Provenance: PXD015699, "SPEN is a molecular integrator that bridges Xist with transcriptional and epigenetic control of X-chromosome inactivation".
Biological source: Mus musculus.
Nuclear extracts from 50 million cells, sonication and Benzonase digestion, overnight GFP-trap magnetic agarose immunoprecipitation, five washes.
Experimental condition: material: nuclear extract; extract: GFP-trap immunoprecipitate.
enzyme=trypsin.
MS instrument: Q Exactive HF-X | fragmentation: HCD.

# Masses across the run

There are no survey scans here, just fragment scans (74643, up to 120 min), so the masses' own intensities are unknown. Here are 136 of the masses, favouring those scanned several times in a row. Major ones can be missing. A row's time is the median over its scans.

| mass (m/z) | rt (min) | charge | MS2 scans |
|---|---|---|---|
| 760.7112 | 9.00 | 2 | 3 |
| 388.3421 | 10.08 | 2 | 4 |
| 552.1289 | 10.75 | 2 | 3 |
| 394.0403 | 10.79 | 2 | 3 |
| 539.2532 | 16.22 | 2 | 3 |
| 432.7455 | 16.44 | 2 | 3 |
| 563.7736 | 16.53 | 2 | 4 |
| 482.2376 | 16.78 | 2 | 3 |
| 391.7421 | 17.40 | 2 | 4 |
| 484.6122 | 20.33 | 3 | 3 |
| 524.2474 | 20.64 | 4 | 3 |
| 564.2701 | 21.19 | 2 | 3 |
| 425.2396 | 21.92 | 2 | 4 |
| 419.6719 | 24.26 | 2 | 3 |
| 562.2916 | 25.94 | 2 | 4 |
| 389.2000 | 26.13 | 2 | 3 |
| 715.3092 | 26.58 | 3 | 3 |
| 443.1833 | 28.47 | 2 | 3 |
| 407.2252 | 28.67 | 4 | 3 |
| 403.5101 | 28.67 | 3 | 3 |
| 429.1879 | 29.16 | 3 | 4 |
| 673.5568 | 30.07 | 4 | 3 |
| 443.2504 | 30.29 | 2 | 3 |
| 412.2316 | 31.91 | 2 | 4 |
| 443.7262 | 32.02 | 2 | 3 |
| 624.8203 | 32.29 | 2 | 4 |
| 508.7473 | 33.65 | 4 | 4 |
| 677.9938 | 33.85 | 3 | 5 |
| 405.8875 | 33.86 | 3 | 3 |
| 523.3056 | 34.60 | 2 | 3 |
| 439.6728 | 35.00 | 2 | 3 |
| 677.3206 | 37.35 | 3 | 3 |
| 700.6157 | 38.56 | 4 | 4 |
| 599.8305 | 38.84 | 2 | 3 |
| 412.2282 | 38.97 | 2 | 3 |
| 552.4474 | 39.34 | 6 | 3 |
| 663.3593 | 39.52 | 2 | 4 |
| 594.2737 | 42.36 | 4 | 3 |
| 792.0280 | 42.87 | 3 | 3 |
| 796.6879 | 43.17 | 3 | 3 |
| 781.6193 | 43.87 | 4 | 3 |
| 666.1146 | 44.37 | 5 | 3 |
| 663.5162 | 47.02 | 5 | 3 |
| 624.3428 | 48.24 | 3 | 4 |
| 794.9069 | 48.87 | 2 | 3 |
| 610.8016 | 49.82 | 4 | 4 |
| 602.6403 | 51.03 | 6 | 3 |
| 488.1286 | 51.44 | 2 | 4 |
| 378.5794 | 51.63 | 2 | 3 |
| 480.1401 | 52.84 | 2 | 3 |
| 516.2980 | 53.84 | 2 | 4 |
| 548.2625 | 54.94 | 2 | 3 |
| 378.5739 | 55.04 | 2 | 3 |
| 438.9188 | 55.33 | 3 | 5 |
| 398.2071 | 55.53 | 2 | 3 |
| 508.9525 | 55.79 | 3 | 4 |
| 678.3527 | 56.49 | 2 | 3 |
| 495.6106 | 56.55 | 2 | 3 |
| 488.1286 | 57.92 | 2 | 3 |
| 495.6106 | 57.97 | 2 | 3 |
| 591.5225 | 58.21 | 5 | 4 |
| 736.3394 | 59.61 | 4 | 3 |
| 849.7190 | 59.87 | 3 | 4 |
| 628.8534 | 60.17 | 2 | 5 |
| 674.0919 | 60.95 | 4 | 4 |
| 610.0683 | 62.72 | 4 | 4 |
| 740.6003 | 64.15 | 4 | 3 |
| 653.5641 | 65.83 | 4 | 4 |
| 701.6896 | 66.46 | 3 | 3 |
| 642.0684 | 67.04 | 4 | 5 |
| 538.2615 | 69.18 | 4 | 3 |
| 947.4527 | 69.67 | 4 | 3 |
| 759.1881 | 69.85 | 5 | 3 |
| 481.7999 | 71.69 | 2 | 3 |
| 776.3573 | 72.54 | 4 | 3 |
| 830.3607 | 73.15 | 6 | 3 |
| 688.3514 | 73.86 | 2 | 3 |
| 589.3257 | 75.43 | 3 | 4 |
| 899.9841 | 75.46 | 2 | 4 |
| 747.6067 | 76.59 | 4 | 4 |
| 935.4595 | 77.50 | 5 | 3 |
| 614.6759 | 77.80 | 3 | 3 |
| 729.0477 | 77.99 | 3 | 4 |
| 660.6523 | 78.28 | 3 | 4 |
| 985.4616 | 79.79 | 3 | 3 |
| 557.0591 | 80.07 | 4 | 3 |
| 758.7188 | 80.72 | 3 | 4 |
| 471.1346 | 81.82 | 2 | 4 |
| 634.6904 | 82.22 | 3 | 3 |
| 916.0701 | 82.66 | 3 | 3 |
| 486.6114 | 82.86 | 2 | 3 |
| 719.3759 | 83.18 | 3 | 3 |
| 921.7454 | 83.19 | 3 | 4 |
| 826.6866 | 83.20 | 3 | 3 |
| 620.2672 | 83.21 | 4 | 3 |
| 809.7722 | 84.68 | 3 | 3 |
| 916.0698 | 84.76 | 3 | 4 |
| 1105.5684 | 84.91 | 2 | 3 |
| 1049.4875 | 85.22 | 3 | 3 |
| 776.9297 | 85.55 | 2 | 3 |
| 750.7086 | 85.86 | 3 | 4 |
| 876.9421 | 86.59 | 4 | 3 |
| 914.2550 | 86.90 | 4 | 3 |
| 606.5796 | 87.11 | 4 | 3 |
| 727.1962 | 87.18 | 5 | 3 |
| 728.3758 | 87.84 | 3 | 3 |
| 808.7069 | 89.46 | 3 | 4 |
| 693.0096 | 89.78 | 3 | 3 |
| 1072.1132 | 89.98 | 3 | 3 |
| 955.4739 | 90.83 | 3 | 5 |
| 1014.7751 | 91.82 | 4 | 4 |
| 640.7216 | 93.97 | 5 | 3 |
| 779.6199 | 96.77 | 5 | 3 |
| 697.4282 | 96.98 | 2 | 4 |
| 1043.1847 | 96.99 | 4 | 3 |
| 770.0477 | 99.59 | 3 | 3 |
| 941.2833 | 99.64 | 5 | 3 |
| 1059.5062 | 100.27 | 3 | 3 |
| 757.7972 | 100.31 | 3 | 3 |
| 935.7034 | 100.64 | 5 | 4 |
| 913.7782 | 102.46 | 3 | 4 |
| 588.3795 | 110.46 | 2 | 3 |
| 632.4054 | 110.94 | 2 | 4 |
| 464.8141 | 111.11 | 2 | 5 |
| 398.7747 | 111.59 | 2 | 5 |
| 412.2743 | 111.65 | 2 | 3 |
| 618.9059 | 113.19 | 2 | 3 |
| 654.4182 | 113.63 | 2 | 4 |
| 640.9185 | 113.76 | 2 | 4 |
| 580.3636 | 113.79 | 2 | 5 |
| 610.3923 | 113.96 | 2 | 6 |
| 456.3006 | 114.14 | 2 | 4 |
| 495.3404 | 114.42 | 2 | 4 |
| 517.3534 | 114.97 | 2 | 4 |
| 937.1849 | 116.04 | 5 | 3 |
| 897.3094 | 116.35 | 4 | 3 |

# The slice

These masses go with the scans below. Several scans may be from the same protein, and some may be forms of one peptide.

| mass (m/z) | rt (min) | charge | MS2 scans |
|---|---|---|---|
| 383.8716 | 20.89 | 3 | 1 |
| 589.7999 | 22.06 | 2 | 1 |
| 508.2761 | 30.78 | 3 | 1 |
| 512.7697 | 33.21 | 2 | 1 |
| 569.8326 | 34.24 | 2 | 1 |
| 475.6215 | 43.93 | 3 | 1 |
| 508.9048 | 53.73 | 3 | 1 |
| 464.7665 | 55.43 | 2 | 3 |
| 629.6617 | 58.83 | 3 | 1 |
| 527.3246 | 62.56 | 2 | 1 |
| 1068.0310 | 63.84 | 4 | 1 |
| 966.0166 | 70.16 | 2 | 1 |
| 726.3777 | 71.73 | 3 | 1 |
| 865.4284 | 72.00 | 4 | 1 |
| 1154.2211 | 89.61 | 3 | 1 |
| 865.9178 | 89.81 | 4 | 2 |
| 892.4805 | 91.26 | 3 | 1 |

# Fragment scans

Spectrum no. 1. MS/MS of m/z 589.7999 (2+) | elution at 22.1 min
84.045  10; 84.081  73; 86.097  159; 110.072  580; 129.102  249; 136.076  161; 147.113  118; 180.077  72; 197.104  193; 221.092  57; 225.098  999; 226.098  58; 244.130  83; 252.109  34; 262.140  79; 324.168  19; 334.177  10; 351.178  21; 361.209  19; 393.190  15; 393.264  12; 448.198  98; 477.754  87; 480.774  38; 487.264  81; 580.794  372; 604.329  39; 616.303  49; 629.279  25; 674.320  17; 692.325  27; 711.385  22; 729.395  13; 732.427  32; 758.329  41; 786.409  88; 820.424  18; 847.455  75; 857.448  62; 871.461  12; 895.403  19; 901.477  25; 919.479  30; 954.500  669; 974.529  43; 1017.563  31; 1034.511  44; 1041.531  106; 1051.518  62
Matched peaks: 244.130 y2 | 487.264 y4 | 616.303 y5 | 729.395 y6 | 786.409 y7 | 857.448 y8 | 954.500 y9 | 477.754 y9++ | 1041.531 y10 | 225.098 b2 | 393.190 b4 | 692.325 b7 | 711.385 y6-H2O | 674.320 b7-H2O | 197.104 a2 | 580.794 precursor-H2O++ | 84.045 immonium E-H2O | 86.097 immonium L/I | 110.072 immonium H
Best match: HSPAGLESRPQ
ID confidence: firm

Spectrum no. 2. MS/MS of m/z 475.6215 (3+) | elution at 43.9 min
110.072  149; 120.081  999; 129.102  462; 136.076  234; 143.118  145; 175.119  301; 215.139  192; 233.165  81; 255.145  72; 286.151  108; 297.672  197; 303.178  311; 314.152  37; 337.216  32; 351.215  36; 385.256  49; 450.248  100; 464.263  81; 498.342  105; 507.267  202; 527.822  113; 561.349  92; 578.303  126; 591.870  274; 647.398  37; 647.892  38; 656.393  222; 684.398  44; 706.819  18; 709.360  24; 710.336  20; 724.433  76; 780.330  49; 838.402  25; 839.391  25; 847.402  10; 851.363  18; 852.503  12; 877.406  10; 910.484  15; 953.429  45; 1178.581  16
Matched peaks: 175.119 y1 | 385.256 y3 | 498.342 y4 | 724.433 y6 | 852.503 y7 | 561.349 y9++ | 351.215 b5++ | 464.263 b7++ | 255.145 y2-NH3 | 684.398 b5-NH3 | 910.484 b7-NH3 | 120.081 immonium F
Best match: FRIRQPEILPR
ID confidence: firm

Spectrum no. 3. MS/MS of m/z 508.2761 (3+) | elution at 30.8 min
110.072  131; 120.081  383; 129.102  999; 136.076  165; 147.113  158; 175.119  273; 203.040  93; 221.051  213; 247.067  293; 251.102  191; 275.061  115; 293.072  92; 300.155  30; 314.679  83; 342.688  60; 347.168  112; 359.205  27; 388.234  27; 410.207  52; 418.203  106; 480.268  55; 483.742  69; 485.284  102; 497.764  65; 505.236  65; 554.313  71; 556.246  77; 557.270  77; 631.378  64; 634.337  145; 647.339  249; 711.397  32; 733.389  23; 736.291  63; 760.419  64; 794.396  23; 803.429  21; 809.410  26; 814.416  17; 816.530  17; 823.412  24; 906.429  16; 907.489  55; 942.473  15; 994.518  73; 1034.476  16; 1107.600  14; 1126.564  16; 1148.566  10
Matched peaks: 147.113 y1 | 631.378 y5 | 760.419 y6 | 907.489 y7 | 994.518 y8 | 497.764 y8++ | 1107.600 y9 | 647.339 y11++ | 129.102 y1-H2O | 300.155 b6-NH3++ | 120.081 immonium F
Best match: TKGELSFEKDQLK
ID confidence: firm

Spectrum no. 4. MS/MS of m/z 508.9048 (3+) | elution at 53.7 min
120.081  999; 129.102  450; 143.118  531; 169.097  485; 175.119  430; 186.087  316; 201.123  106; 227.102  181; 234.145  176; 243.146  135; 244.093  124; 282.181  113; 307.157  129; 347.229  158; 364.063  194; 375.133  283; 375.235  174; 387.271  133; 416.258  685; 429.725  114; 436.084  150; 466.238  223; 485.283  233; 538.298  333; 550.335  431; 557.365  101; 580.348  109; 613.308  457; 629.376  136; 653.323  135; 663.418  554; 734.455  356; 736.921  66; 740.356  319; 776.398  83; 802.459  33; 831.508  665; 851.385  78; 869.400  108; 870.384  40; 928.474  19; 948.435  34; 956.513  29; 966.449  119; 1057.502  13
Matched peaks: 175.119 y1 | 375.235 y3 | 538.298 y4 | 653.323 y5 | 740.356 y6 | 869.400 y7 | 966.449 y8 | 375.133 b3 | 851.385 y7-H2O | 948.435 y8-H2O
Best match: MDQIAPESDYSLR
ID confidence: firm

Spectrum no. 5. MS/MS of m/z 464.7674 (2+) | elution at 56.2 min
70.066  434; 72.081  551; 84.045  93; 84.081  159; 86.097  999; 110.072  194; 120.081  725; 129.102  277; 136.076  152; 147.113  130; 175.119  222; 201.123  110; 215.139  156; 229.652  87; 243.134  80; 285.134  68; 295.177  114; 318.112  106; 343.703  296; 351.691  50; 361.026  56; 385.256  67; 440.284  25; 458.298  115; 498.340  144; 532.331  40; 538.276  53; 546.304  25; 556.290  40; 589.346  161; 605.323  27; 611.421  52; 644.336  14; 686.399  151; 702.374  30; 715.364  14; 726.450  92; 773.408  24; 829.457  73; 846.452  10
Matched peaks: 175.119 y1 | 385.256 y3 | 498.340 y4 | 611.421 y5 | 726.450 y6 | 829.457 y7 | 318.112 b3 | 70.066 immonium P | 72.081 immonium V | 86.097 immonium L/I
Best match: VCDIILPR
ID confidence: firm

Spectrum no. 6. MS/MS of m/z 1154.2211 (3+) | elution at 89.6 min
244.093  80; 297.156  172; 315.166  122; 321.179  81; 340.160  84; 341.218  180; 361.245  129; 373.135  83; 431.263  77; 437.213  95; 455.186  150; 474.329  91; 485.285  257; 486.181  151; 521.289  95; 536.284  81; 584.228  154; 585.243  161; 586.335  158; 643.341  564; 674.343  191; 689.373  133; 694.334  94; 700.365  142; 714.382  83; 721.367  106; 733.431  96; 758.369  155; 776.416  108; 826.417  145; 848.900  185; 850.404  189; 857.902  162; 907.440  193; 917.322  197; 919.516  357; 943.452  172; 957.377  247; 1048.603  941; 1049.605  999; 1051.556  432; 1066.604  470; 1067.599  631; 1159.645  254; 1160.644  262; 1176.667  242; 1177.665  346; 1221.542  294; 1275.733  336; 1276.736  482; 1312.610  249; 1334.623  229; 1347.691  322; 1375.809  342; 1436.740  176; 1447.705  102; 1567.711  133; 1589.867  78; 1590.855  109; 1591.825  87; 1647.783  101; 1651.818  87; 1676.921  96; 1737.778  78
Matched peaks: 431.263 y4 | 643.341 y6 | 758.369 y7 | 1221.542 y11 | 1334.623 y12 | 1447.705 y13 | 1647.783 y15 | 1312.610 b11 | 857.902 b15++ | 907.440 b16++ | 315.166 y3-NH3 | 848.900 b15-H2O++
Best match: FLHTNSTSHTWPFSAVAELIDNAYDPDVNAK
ID confidence: good

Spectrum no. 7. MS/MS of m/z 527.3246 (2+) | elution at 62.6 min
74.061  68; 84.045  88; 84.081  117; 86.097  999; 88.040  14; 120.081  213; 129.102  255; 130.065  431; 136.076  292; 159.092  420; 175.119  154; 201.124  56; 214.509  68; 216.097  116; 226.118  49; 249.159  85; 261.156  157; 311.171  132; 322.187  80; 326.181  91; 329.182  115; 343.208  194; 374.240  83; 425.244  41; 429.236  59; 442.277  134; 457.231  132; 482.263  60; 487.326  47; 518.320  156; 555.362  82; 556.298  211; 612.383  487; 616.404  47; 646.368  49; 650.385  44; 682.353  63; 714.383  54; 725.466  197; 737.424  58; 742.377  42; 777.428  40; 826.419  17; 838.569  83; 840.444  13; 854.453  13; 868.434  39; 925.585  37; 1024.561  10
Matched peaks: 175.119 y1 | 343.208 y3 | 442.277 y4 | 555.362 y5 | 725.466 y7 | 925.585 y9 | 216.097 b2 | 329.182 b3 | 326.181 y3-NH3 | 311.171 b3-H2O | 425.244 b4-NH3 | 482.263 b5-NH3 | 518.320 precursor-H2O++ | 201.124 internal SL | 84.045 immonium Q-NH3 | 86.097 immonium L/I
Best match: QSLLGLVPAR
ID confidence: firm

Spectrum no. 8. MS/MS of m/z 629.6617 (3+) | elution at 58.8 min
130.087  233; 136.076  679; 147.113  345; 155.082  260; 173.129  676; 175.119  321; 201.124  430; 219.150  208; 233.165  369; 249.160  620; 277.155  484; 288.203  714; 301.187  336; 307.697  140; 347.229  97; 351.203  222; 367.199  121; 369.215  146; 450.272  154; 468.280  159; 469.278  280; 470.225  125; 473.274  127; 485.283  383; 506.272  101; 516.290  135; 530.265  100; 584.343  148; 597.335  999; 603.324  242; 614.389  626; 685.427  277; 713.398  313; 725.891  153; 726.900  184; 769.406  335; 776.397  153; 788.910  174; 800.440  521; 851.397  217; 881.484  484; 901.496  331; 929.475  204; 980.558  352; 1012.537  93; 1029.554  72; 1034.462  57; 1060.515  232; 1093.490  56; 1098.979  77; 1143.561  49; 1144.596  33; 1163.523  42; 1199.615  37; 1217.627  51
Matched peaks: 147.113 y1 | 347.229 y3 | 614.389 y6 | 307.697 y6++ | 685.427 y7 | 800.440 y8 | 901.496 y9 | 1029.554 y10 | 1217.627 y12 | 470.225 b5 | 130.087 y1-NH3 | 1012.537 y10-NH3 | 506.272 y10-H2O++ | 1199.615 y12-H2O | 369.215 internal PGIT | 468.280 internal PGITV
Best match: SDPGITVSTQTDAPGLTVK
ID confidence: firm

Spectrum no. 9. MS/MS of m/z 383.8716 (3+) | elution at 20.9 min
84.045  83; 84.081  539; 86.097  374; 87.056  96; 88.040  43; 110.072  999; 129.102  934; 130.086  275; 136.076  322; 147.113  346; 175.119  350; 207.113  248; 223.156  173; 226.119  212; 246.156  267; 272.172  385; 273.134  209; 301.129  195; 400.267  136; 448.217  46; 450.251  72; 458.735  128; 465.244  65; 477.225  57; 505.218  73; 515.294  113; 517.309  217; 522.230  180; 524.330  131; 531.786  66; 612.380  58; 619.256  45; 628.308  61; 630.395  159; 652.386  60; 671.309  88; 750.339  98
Matched peaks: 175.119 y1 | 272.172 y2 | 400.267 y3 | 515.294 y4 | 450.251 y7++ | 531.786 y8++ | 522.230 b4 | 750.339 b6 | 84.081 immonium K-NH3 | 86.097 immonium L/I | 88.040 immonium D | 136.076 immonium Y
Best match: SYRDLDKPR
ID confidence: firm

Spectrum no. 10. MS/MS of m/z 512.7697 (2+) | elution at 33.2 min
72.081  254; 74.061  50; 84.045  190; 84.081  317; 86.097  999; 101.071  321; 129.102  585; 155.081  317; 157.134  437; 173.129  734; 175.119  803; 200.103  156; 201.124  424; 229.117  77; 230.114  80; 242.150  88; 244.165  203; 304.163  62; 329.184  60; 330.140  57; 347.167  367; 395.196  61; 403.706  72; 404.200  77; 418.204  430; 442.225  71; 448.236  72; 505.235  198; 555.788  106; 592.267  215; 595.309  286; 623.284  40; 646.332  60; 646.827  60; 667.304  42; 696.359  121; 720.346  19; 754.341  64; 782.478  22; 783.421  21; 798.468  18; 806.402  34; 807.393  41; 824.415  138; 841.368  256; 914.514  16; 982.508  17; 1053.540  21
Matched peaks: 175.119 y1 | 595.309 y4 | 696.359 y5 | 824.415 y6 | 201.124 b2 | 329.184 b3 | 806.402 y6-H2O | 807.393 y6-NH3 | 403.706 y6-H2O++ | 404.200 y6-NH3++ | 173.129 a2 | 230.114 internal QT | 242.150 internal IQ | 74.061 immonium T | 84.045 immonium Q-NH3 | 86.097 immonium L/I | 101.071 immonium Q
Best match: SIQTPWHR
ID confidence: good

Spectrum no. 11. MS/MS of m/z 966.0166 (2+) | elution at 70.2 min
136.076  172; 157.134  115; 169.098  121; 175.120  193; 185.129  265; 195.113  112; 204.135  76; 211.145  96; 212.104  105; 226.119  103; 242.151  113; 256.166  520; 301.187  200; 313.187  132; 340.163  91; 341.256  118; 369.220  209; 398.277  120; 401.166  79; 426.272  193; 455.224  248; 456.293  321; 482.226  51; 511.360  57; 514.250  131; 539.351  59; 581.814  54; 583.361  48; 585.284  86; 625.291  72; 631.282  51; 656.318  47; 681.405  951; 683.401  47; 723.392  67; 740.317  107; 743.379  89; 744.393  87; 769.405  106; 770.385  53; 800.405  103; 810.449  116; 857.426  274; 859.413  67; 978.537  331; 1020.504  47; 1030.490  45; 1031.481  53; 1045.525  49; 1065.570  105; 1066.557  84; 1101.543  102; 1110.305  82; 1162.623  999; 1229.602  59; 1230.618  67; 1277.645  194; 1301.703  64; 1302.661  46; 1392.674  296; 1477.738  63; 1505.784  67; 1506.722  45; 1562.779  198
Matched peaks: 175.120 y1 | 456.293 y4 | 681.405 y7 | 810.449 y8 | 978.537 y10 | 1065.570 y11 | 1162.623 y12 | 581.814 y12++ | 1277.645 y13 | 1392.674 y14 | 1562.779 y16 | 185.129 b2 | 256.166 b3 | 426.272 b5 | 539.351 b6 | 769.405 b8 | 157.134 a2 | 398.277 a5 | 511.360 a6 | 169.098 internal PA | 226.119 internal PGA | 242.151 internal ALG | 313.187 internal AALG | 401.166 internal GLDD | 482.226 internal PSPAE
Best match: LAALGLDDPSPAEPGAPALR
ID confidence: firm

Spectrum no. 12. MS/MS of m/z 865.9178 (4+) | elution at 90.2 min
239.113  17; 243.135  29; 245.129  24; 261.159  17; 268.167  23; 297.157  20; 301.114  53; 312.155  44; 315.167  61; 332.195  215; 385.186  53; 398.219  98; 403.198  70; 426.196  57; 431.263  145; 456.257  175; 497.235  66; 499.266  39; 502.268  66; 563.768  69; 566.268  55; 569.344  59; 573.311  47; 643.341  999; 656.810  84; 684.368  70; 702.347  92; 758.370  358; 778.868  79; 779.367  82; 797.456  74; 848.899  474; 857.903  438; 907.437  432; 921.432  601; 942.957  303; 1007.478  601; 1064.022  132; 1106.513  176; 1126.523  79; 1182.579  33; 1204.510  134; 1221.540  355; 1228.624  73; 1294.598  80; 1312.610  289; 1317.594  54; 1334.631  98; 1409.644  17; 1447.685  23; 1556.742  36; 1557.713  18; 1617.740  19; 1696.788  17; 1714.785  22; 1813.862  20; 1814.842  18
The same neutral mass as scan 6, in a different charge state. Recurring here: scan 6's b11, b15++, b16++, y4, y6, y7, y11 and y12.
Matched peaks: 332.195 y3 | 431.263 y4 | 643.341 y6 | 758.370 y7 | 921.432 y8 | 1106.513 y10 | 1221.540 y11 | 1334.631 y12 | 261.159 b2 | 398.219 b3 | 499.266 b4 | 1126.523 b10 | 563.768 b10++ | 1312.610 b11 | 656.810 b11++ | 1556.742 b13 | 778.868 b13++ | 1714.785 b15 | 857.903 b15++ | 1813.862 b16 | 907.437 b16++ | 942.957 b17++ | 1007.478 b18++ | 1064.022 b19++ | 315.167 y3-NH3 | 1204.510 y11-NH3 | 1317.594 y12-NH3 | 1294.598 b11-H2O | 1696.788 b15-H2O | 848.899 b15-H2O++ | 239.113 internal HT | 243.135 internal EL | 245.129 internal PF | 301.114 internal DNA | 312.155 internal PDV | 385.186 internal TWP | 403.198 internal PFSA | 426.196 internal PDVN | 497.235 internal PDVNA | 502.268 internal PFSAV | 779.367 b13++ M+1
Best match: FLHTNSTSHTWPFSAVAELIDNAYDPDVNAK
ID confidence: firm

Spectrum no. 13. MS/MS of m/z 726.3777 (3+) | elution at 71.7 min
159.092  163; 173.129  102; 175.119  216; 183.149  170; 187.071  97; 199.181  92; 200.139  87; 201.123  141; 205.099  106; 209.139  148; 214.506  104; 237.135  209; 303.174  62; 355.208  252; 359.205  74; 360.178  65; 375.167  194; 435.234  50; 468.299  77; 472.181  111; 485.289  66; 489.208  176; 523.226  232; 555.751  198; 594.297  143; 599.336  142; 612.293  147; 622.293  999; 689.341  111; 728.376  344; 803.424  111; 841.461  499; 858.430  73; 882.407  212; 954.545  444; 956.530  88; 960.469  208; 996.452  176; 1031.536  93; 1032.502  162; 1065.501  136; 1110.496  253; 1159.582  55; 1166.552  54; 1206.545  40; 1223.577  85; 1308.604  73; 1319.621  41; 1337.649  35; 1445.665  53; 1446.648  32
Matched peaks: 355.208 y3 | 468.299 y4 | 599.336 y5 | 728.376 y6 | 841.461 y7 | 954.545 y8 | 237.135 b2 | 523.226 b5 | 622.293 b6 | 360.178 b7++ | 882.407 b8 | 996.452 b9 | 1110.496 b10 | 555.751 b10++ | 1223.577 b11 | 612.293 b11++ | 200.139 y2-H2O | 201.123 y2-NH3 | 1206.545 b11-NH3 | 209.139 a2 | 594.297 a6 | 375.167 internal PYN | 489.208 internal PYNN
Best match: HVNGDVPYNNLLIEMLHAK
ID confidence: firm

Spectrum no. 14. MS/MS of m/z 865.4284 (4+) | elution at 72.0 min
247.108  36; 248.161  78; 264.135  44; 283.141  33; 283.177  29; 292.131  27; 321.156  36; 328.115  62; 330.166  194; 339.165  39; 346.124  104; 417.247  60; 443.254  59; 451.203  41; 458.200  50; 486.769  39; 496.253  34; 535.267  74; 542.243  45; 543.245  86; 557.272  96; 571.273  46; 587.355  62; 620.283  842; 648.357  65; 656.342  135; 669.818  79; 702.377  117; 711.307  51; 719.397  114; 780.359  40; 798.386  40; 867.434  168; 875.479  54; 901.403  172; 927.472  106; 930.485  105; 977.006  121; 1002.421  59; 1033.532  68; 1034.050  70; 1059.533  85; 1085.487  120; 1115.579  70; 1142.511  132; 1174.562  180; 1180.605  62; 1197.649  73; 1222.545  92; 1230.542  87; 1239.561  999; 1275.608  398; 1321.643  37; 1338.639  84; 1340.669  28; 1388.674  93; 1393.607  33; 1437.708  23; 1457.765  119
Matched peaks: 248.161 y2 | 535.267 y5 | 648.357 y6 | 719.397 y7 | 875.479 y9 | 486.769 y10++ | 1197.649 y13 | 1457.765 y15 | 927.472 y19++ | 977.006 y20++ | 1033.532 y21++ | 292.131 b2 | 1002.421 b9 | 1230.542 b11 | 1393.607 b12 | 702.377 y7-NH3 | 1180.605 y13-NH3 | 264.135 a2 | 283.141 internal PAN
Best match: QYPANQGQDVEYLVTGTHPYPAGPGVALTADTK
ID confidence: good
Probably co-isolated: SEIISTAPSSWVVPGPSPNEENNGK (3+, m/z 866.09): 330.166 b3 | 443.254 b4 | 901.403 y8 | 1085.487 y10 | 1142.511 y11 | 1239.561 y12

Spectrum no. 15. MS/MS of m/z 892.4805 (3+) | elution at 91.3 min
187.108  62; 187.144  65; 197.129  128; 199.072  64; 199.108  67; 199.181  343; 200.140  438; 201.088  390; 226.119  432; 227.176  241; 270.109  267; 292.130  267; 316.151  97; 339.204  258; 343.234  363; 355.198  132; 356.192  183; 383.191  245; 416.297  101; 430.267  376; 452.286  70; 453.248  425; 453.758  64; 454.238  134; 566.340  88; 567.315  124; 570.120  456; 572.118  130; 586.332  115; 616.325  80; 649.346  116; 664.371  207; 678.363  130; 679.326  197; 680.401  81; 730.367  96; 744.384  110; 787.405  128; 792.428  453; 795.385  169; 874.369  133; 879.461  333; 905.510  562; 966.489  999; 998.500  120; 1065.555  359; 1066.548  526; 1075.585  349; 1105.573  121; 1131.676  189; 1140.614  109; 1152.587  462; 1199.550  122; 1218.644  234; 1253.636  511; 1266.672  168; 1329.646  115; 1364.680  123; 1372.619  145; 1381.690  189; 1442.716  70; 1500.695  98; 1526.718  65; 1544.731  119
Matched peaks: 343.234 y3 | 430.267 y4 | 664.371 y6 | 792.428 y7 | 879.461 y8 | 966.489 y9 | 1065.555 y10 | 1152.587 y11 | 1253.636 y12 | 1381.690 y13 | 227.176 b2 | 452.286 b4 | 905.510 b8 | 1131.676 b10 | 1364.680 y13-NH3 | 199.181 a2 | 187.108 internal SV | 197.129 internal PV | 226.119 internal PQ | 292.130 internal YQ | 339.204 internal LPQ | 356.192 internal QIN | 453.248 internal PQIN
Best match: ILPQINPELLYQTSVSSQSFSPVK
ID confidence: firm

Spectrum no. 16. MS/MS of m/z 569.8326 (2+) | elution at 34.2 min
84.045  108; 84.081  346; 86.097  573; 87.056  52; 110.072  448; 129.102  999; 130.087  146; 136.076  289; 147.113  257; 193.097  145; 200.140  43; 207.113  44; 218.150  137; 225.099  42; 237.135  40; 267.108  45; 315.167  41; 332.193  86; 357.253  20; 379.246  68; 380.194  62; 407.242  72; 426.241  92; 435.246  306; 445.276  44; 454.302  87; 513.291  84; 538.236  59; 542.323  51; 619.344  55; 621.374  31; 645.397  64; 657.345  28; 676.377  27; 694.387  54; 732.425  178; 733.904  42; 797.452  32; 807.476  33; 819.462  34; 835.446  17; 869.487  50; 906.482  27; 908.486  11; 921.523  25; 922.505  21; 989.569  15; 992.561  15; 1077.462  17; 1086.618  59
Matched peaks: 147.113 y1 | 218.150 y2 | 332.193 y3 | 445.276 y4 | 645.397 y6 | 732.425 y7 | 869.487 y8 | 435.246 y8++ | 513.291 y10++ | 407.242 b4 | 694.387 b7 | 807.476 b8 | 921.523 b9 | 992.561 b10 | 129.102 y1-H2O | 130.087 y1-NH3 | 200.140 y2-H2O | 315.167 y3-NH3 | 426.241 y8-H2O++ | 676.377 b7-H2O | 379.246 a4 | 225.099 internal HS | 237.135 internal VH | 84.081 immonium K-NH3 | 86.097 immonium L/I | 87.056 immonium N | 110.072 immonium H
Best match: LGVHSSILNAK
ID confidence: firm
Probably co-isolated: IKIEHPGLSIGDTAKK (3+, m/z 569.67): 619.344 y6 | 621.374 b5 | 819.462 y8 | 989.569 y10 | 1086.618 y11

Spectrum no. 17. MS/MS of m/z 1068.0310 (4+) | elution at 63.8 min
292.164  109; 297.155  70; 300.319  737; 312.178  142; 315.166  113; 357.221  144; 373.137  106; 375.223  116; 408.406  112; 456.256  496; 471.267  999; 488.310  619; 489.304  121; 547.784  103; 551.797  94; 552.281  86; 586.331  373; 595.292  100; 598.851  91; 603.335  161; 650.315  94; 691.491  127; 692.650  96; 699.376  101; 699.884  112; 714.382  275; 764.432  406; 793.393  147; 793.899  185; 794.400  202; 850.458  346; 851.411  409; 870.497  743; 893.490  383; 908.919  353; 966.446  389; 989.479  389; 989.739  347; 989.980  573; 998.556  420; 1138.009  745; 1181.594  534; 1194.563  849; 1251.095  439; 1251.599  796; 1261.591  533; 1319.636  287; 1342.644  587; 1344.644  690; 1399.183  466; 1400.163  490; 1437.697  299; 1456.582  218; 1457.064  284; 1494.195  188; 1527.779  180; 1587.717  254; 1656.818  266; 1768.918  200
Matched peaks: 375.223 y3 | 488.310 y4 | 603.335 y5 | 870.497 y8 | 598.851 y11++ | 699.376 y13++ | 1768.918 y16 | 1399.183 y25++ | 357.221 b3 | 471.267 b4 | 764.432 b7 | 893.490 b8 | 547.784 b10++ | 1181.594 b11 | 1344.644 b12 | 793.899 b14++ | 851.411 b15++ | 908.919 b16++ | 966.446 b17++ | 1138.009 b20++ | 1194.563 b21++ | 1251.095 b22++ | 1587.717 b28++ | 292.164 internal YK | 297.155 internal LSN-H2O | 315.166 internal LSN | 373.137 internal EEN | 699.884 y13++ M+1 | 794.400 b14++ M+1 | 1251.599 b22++ M+1
Best match: RLSNPPVENSSYKNDDDEDVIILEENSTPKPAVDLEVK
ID confidence: firm

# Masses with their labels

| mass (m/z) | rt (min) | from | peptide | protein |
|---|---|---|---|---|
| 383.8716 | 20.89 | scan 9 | SYRDLDKPR | Prpf38a |
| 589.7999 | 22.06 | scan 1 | HSPAGLESRPQ | Pced1b |
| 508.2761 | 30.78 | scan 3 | TKGELSFEKDQLK | Pced1b |
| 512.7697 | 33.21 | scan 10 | SIQTPWHR | Fbrsl1 |
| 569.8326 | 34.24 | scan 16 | LGVHSSILNAK | Morc3 |
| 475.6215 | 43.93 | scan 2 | FRIRQPEILPR | Morc3 |
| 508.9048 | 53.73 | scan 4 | MDQIAPESDYSLR | Morc3 |
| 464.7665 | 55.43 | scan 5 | VCDIILPR | Prpf38a |
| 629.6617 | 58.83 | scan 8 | SDPGITVSTQTDAPGLTVK | Morc3 |
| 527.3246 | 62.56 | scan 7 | QSLLGLVPAR | Fbrsl1 |
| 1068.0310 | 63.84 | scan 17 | RLSNPPVENSSYKNDDDEDVIILEENSTPKPAVDLEVK | Morc3 |
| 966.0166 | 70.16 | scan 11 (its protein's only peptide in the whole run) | LAALGLDDPSPAEPGAPALR | Mex3c (rests on one peptide) |
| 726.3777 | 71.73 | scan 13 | HVNGDVPYNNLLIEMLHAK | Nr5a2 |
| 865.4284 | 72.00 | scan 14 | QYPANQGQDVEYLVTGTHPYPAGPGVALTADTK | Plrg1 |
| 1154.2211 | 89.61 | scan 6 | FLHTNSTSHTWPFSAVAELIDNAYDPDVNAK | Morc3 |
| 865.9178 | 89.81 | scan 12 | FLHTNSTSHTWPFSAVAELIDNAYDPDVNAK | Morc3 |
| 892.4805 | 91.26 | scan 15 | ILPQINPELLYQTSVSSQSFSPVK | Morc3 |

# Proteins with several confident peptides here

- Scans 1 and 3: 2 peptides of PC-esterase domain-containing protein 1B (Pced1b, Q8BGX1). These scans cover residues 50-62 and 423-433 of its 433 residues.
- Scans 2, 4, 6, 8, 12, 15, 16 and 17: 7 peptides of MORC family CW-type zinc finger protein 3 (Morc3, F7BJB9). These scans cover residues 18-48, 240-252, 474-508, 548-558, 561-598 and 639-657 of its 942 residues.
- Scans 5 and 9: 2 peptides of Pre-mRNA-splicing factor 38A (Prpf38a, Q4FK66). These scans cover residues 157-164 and 216-224 of its 312 residues.
- Scans 7 and 10: 2 peptides of Fibrosin-like 1 (Fbrsl1, A0A571BFB2). These scans cover residues 186-193 and 406-415 of its 452 residues.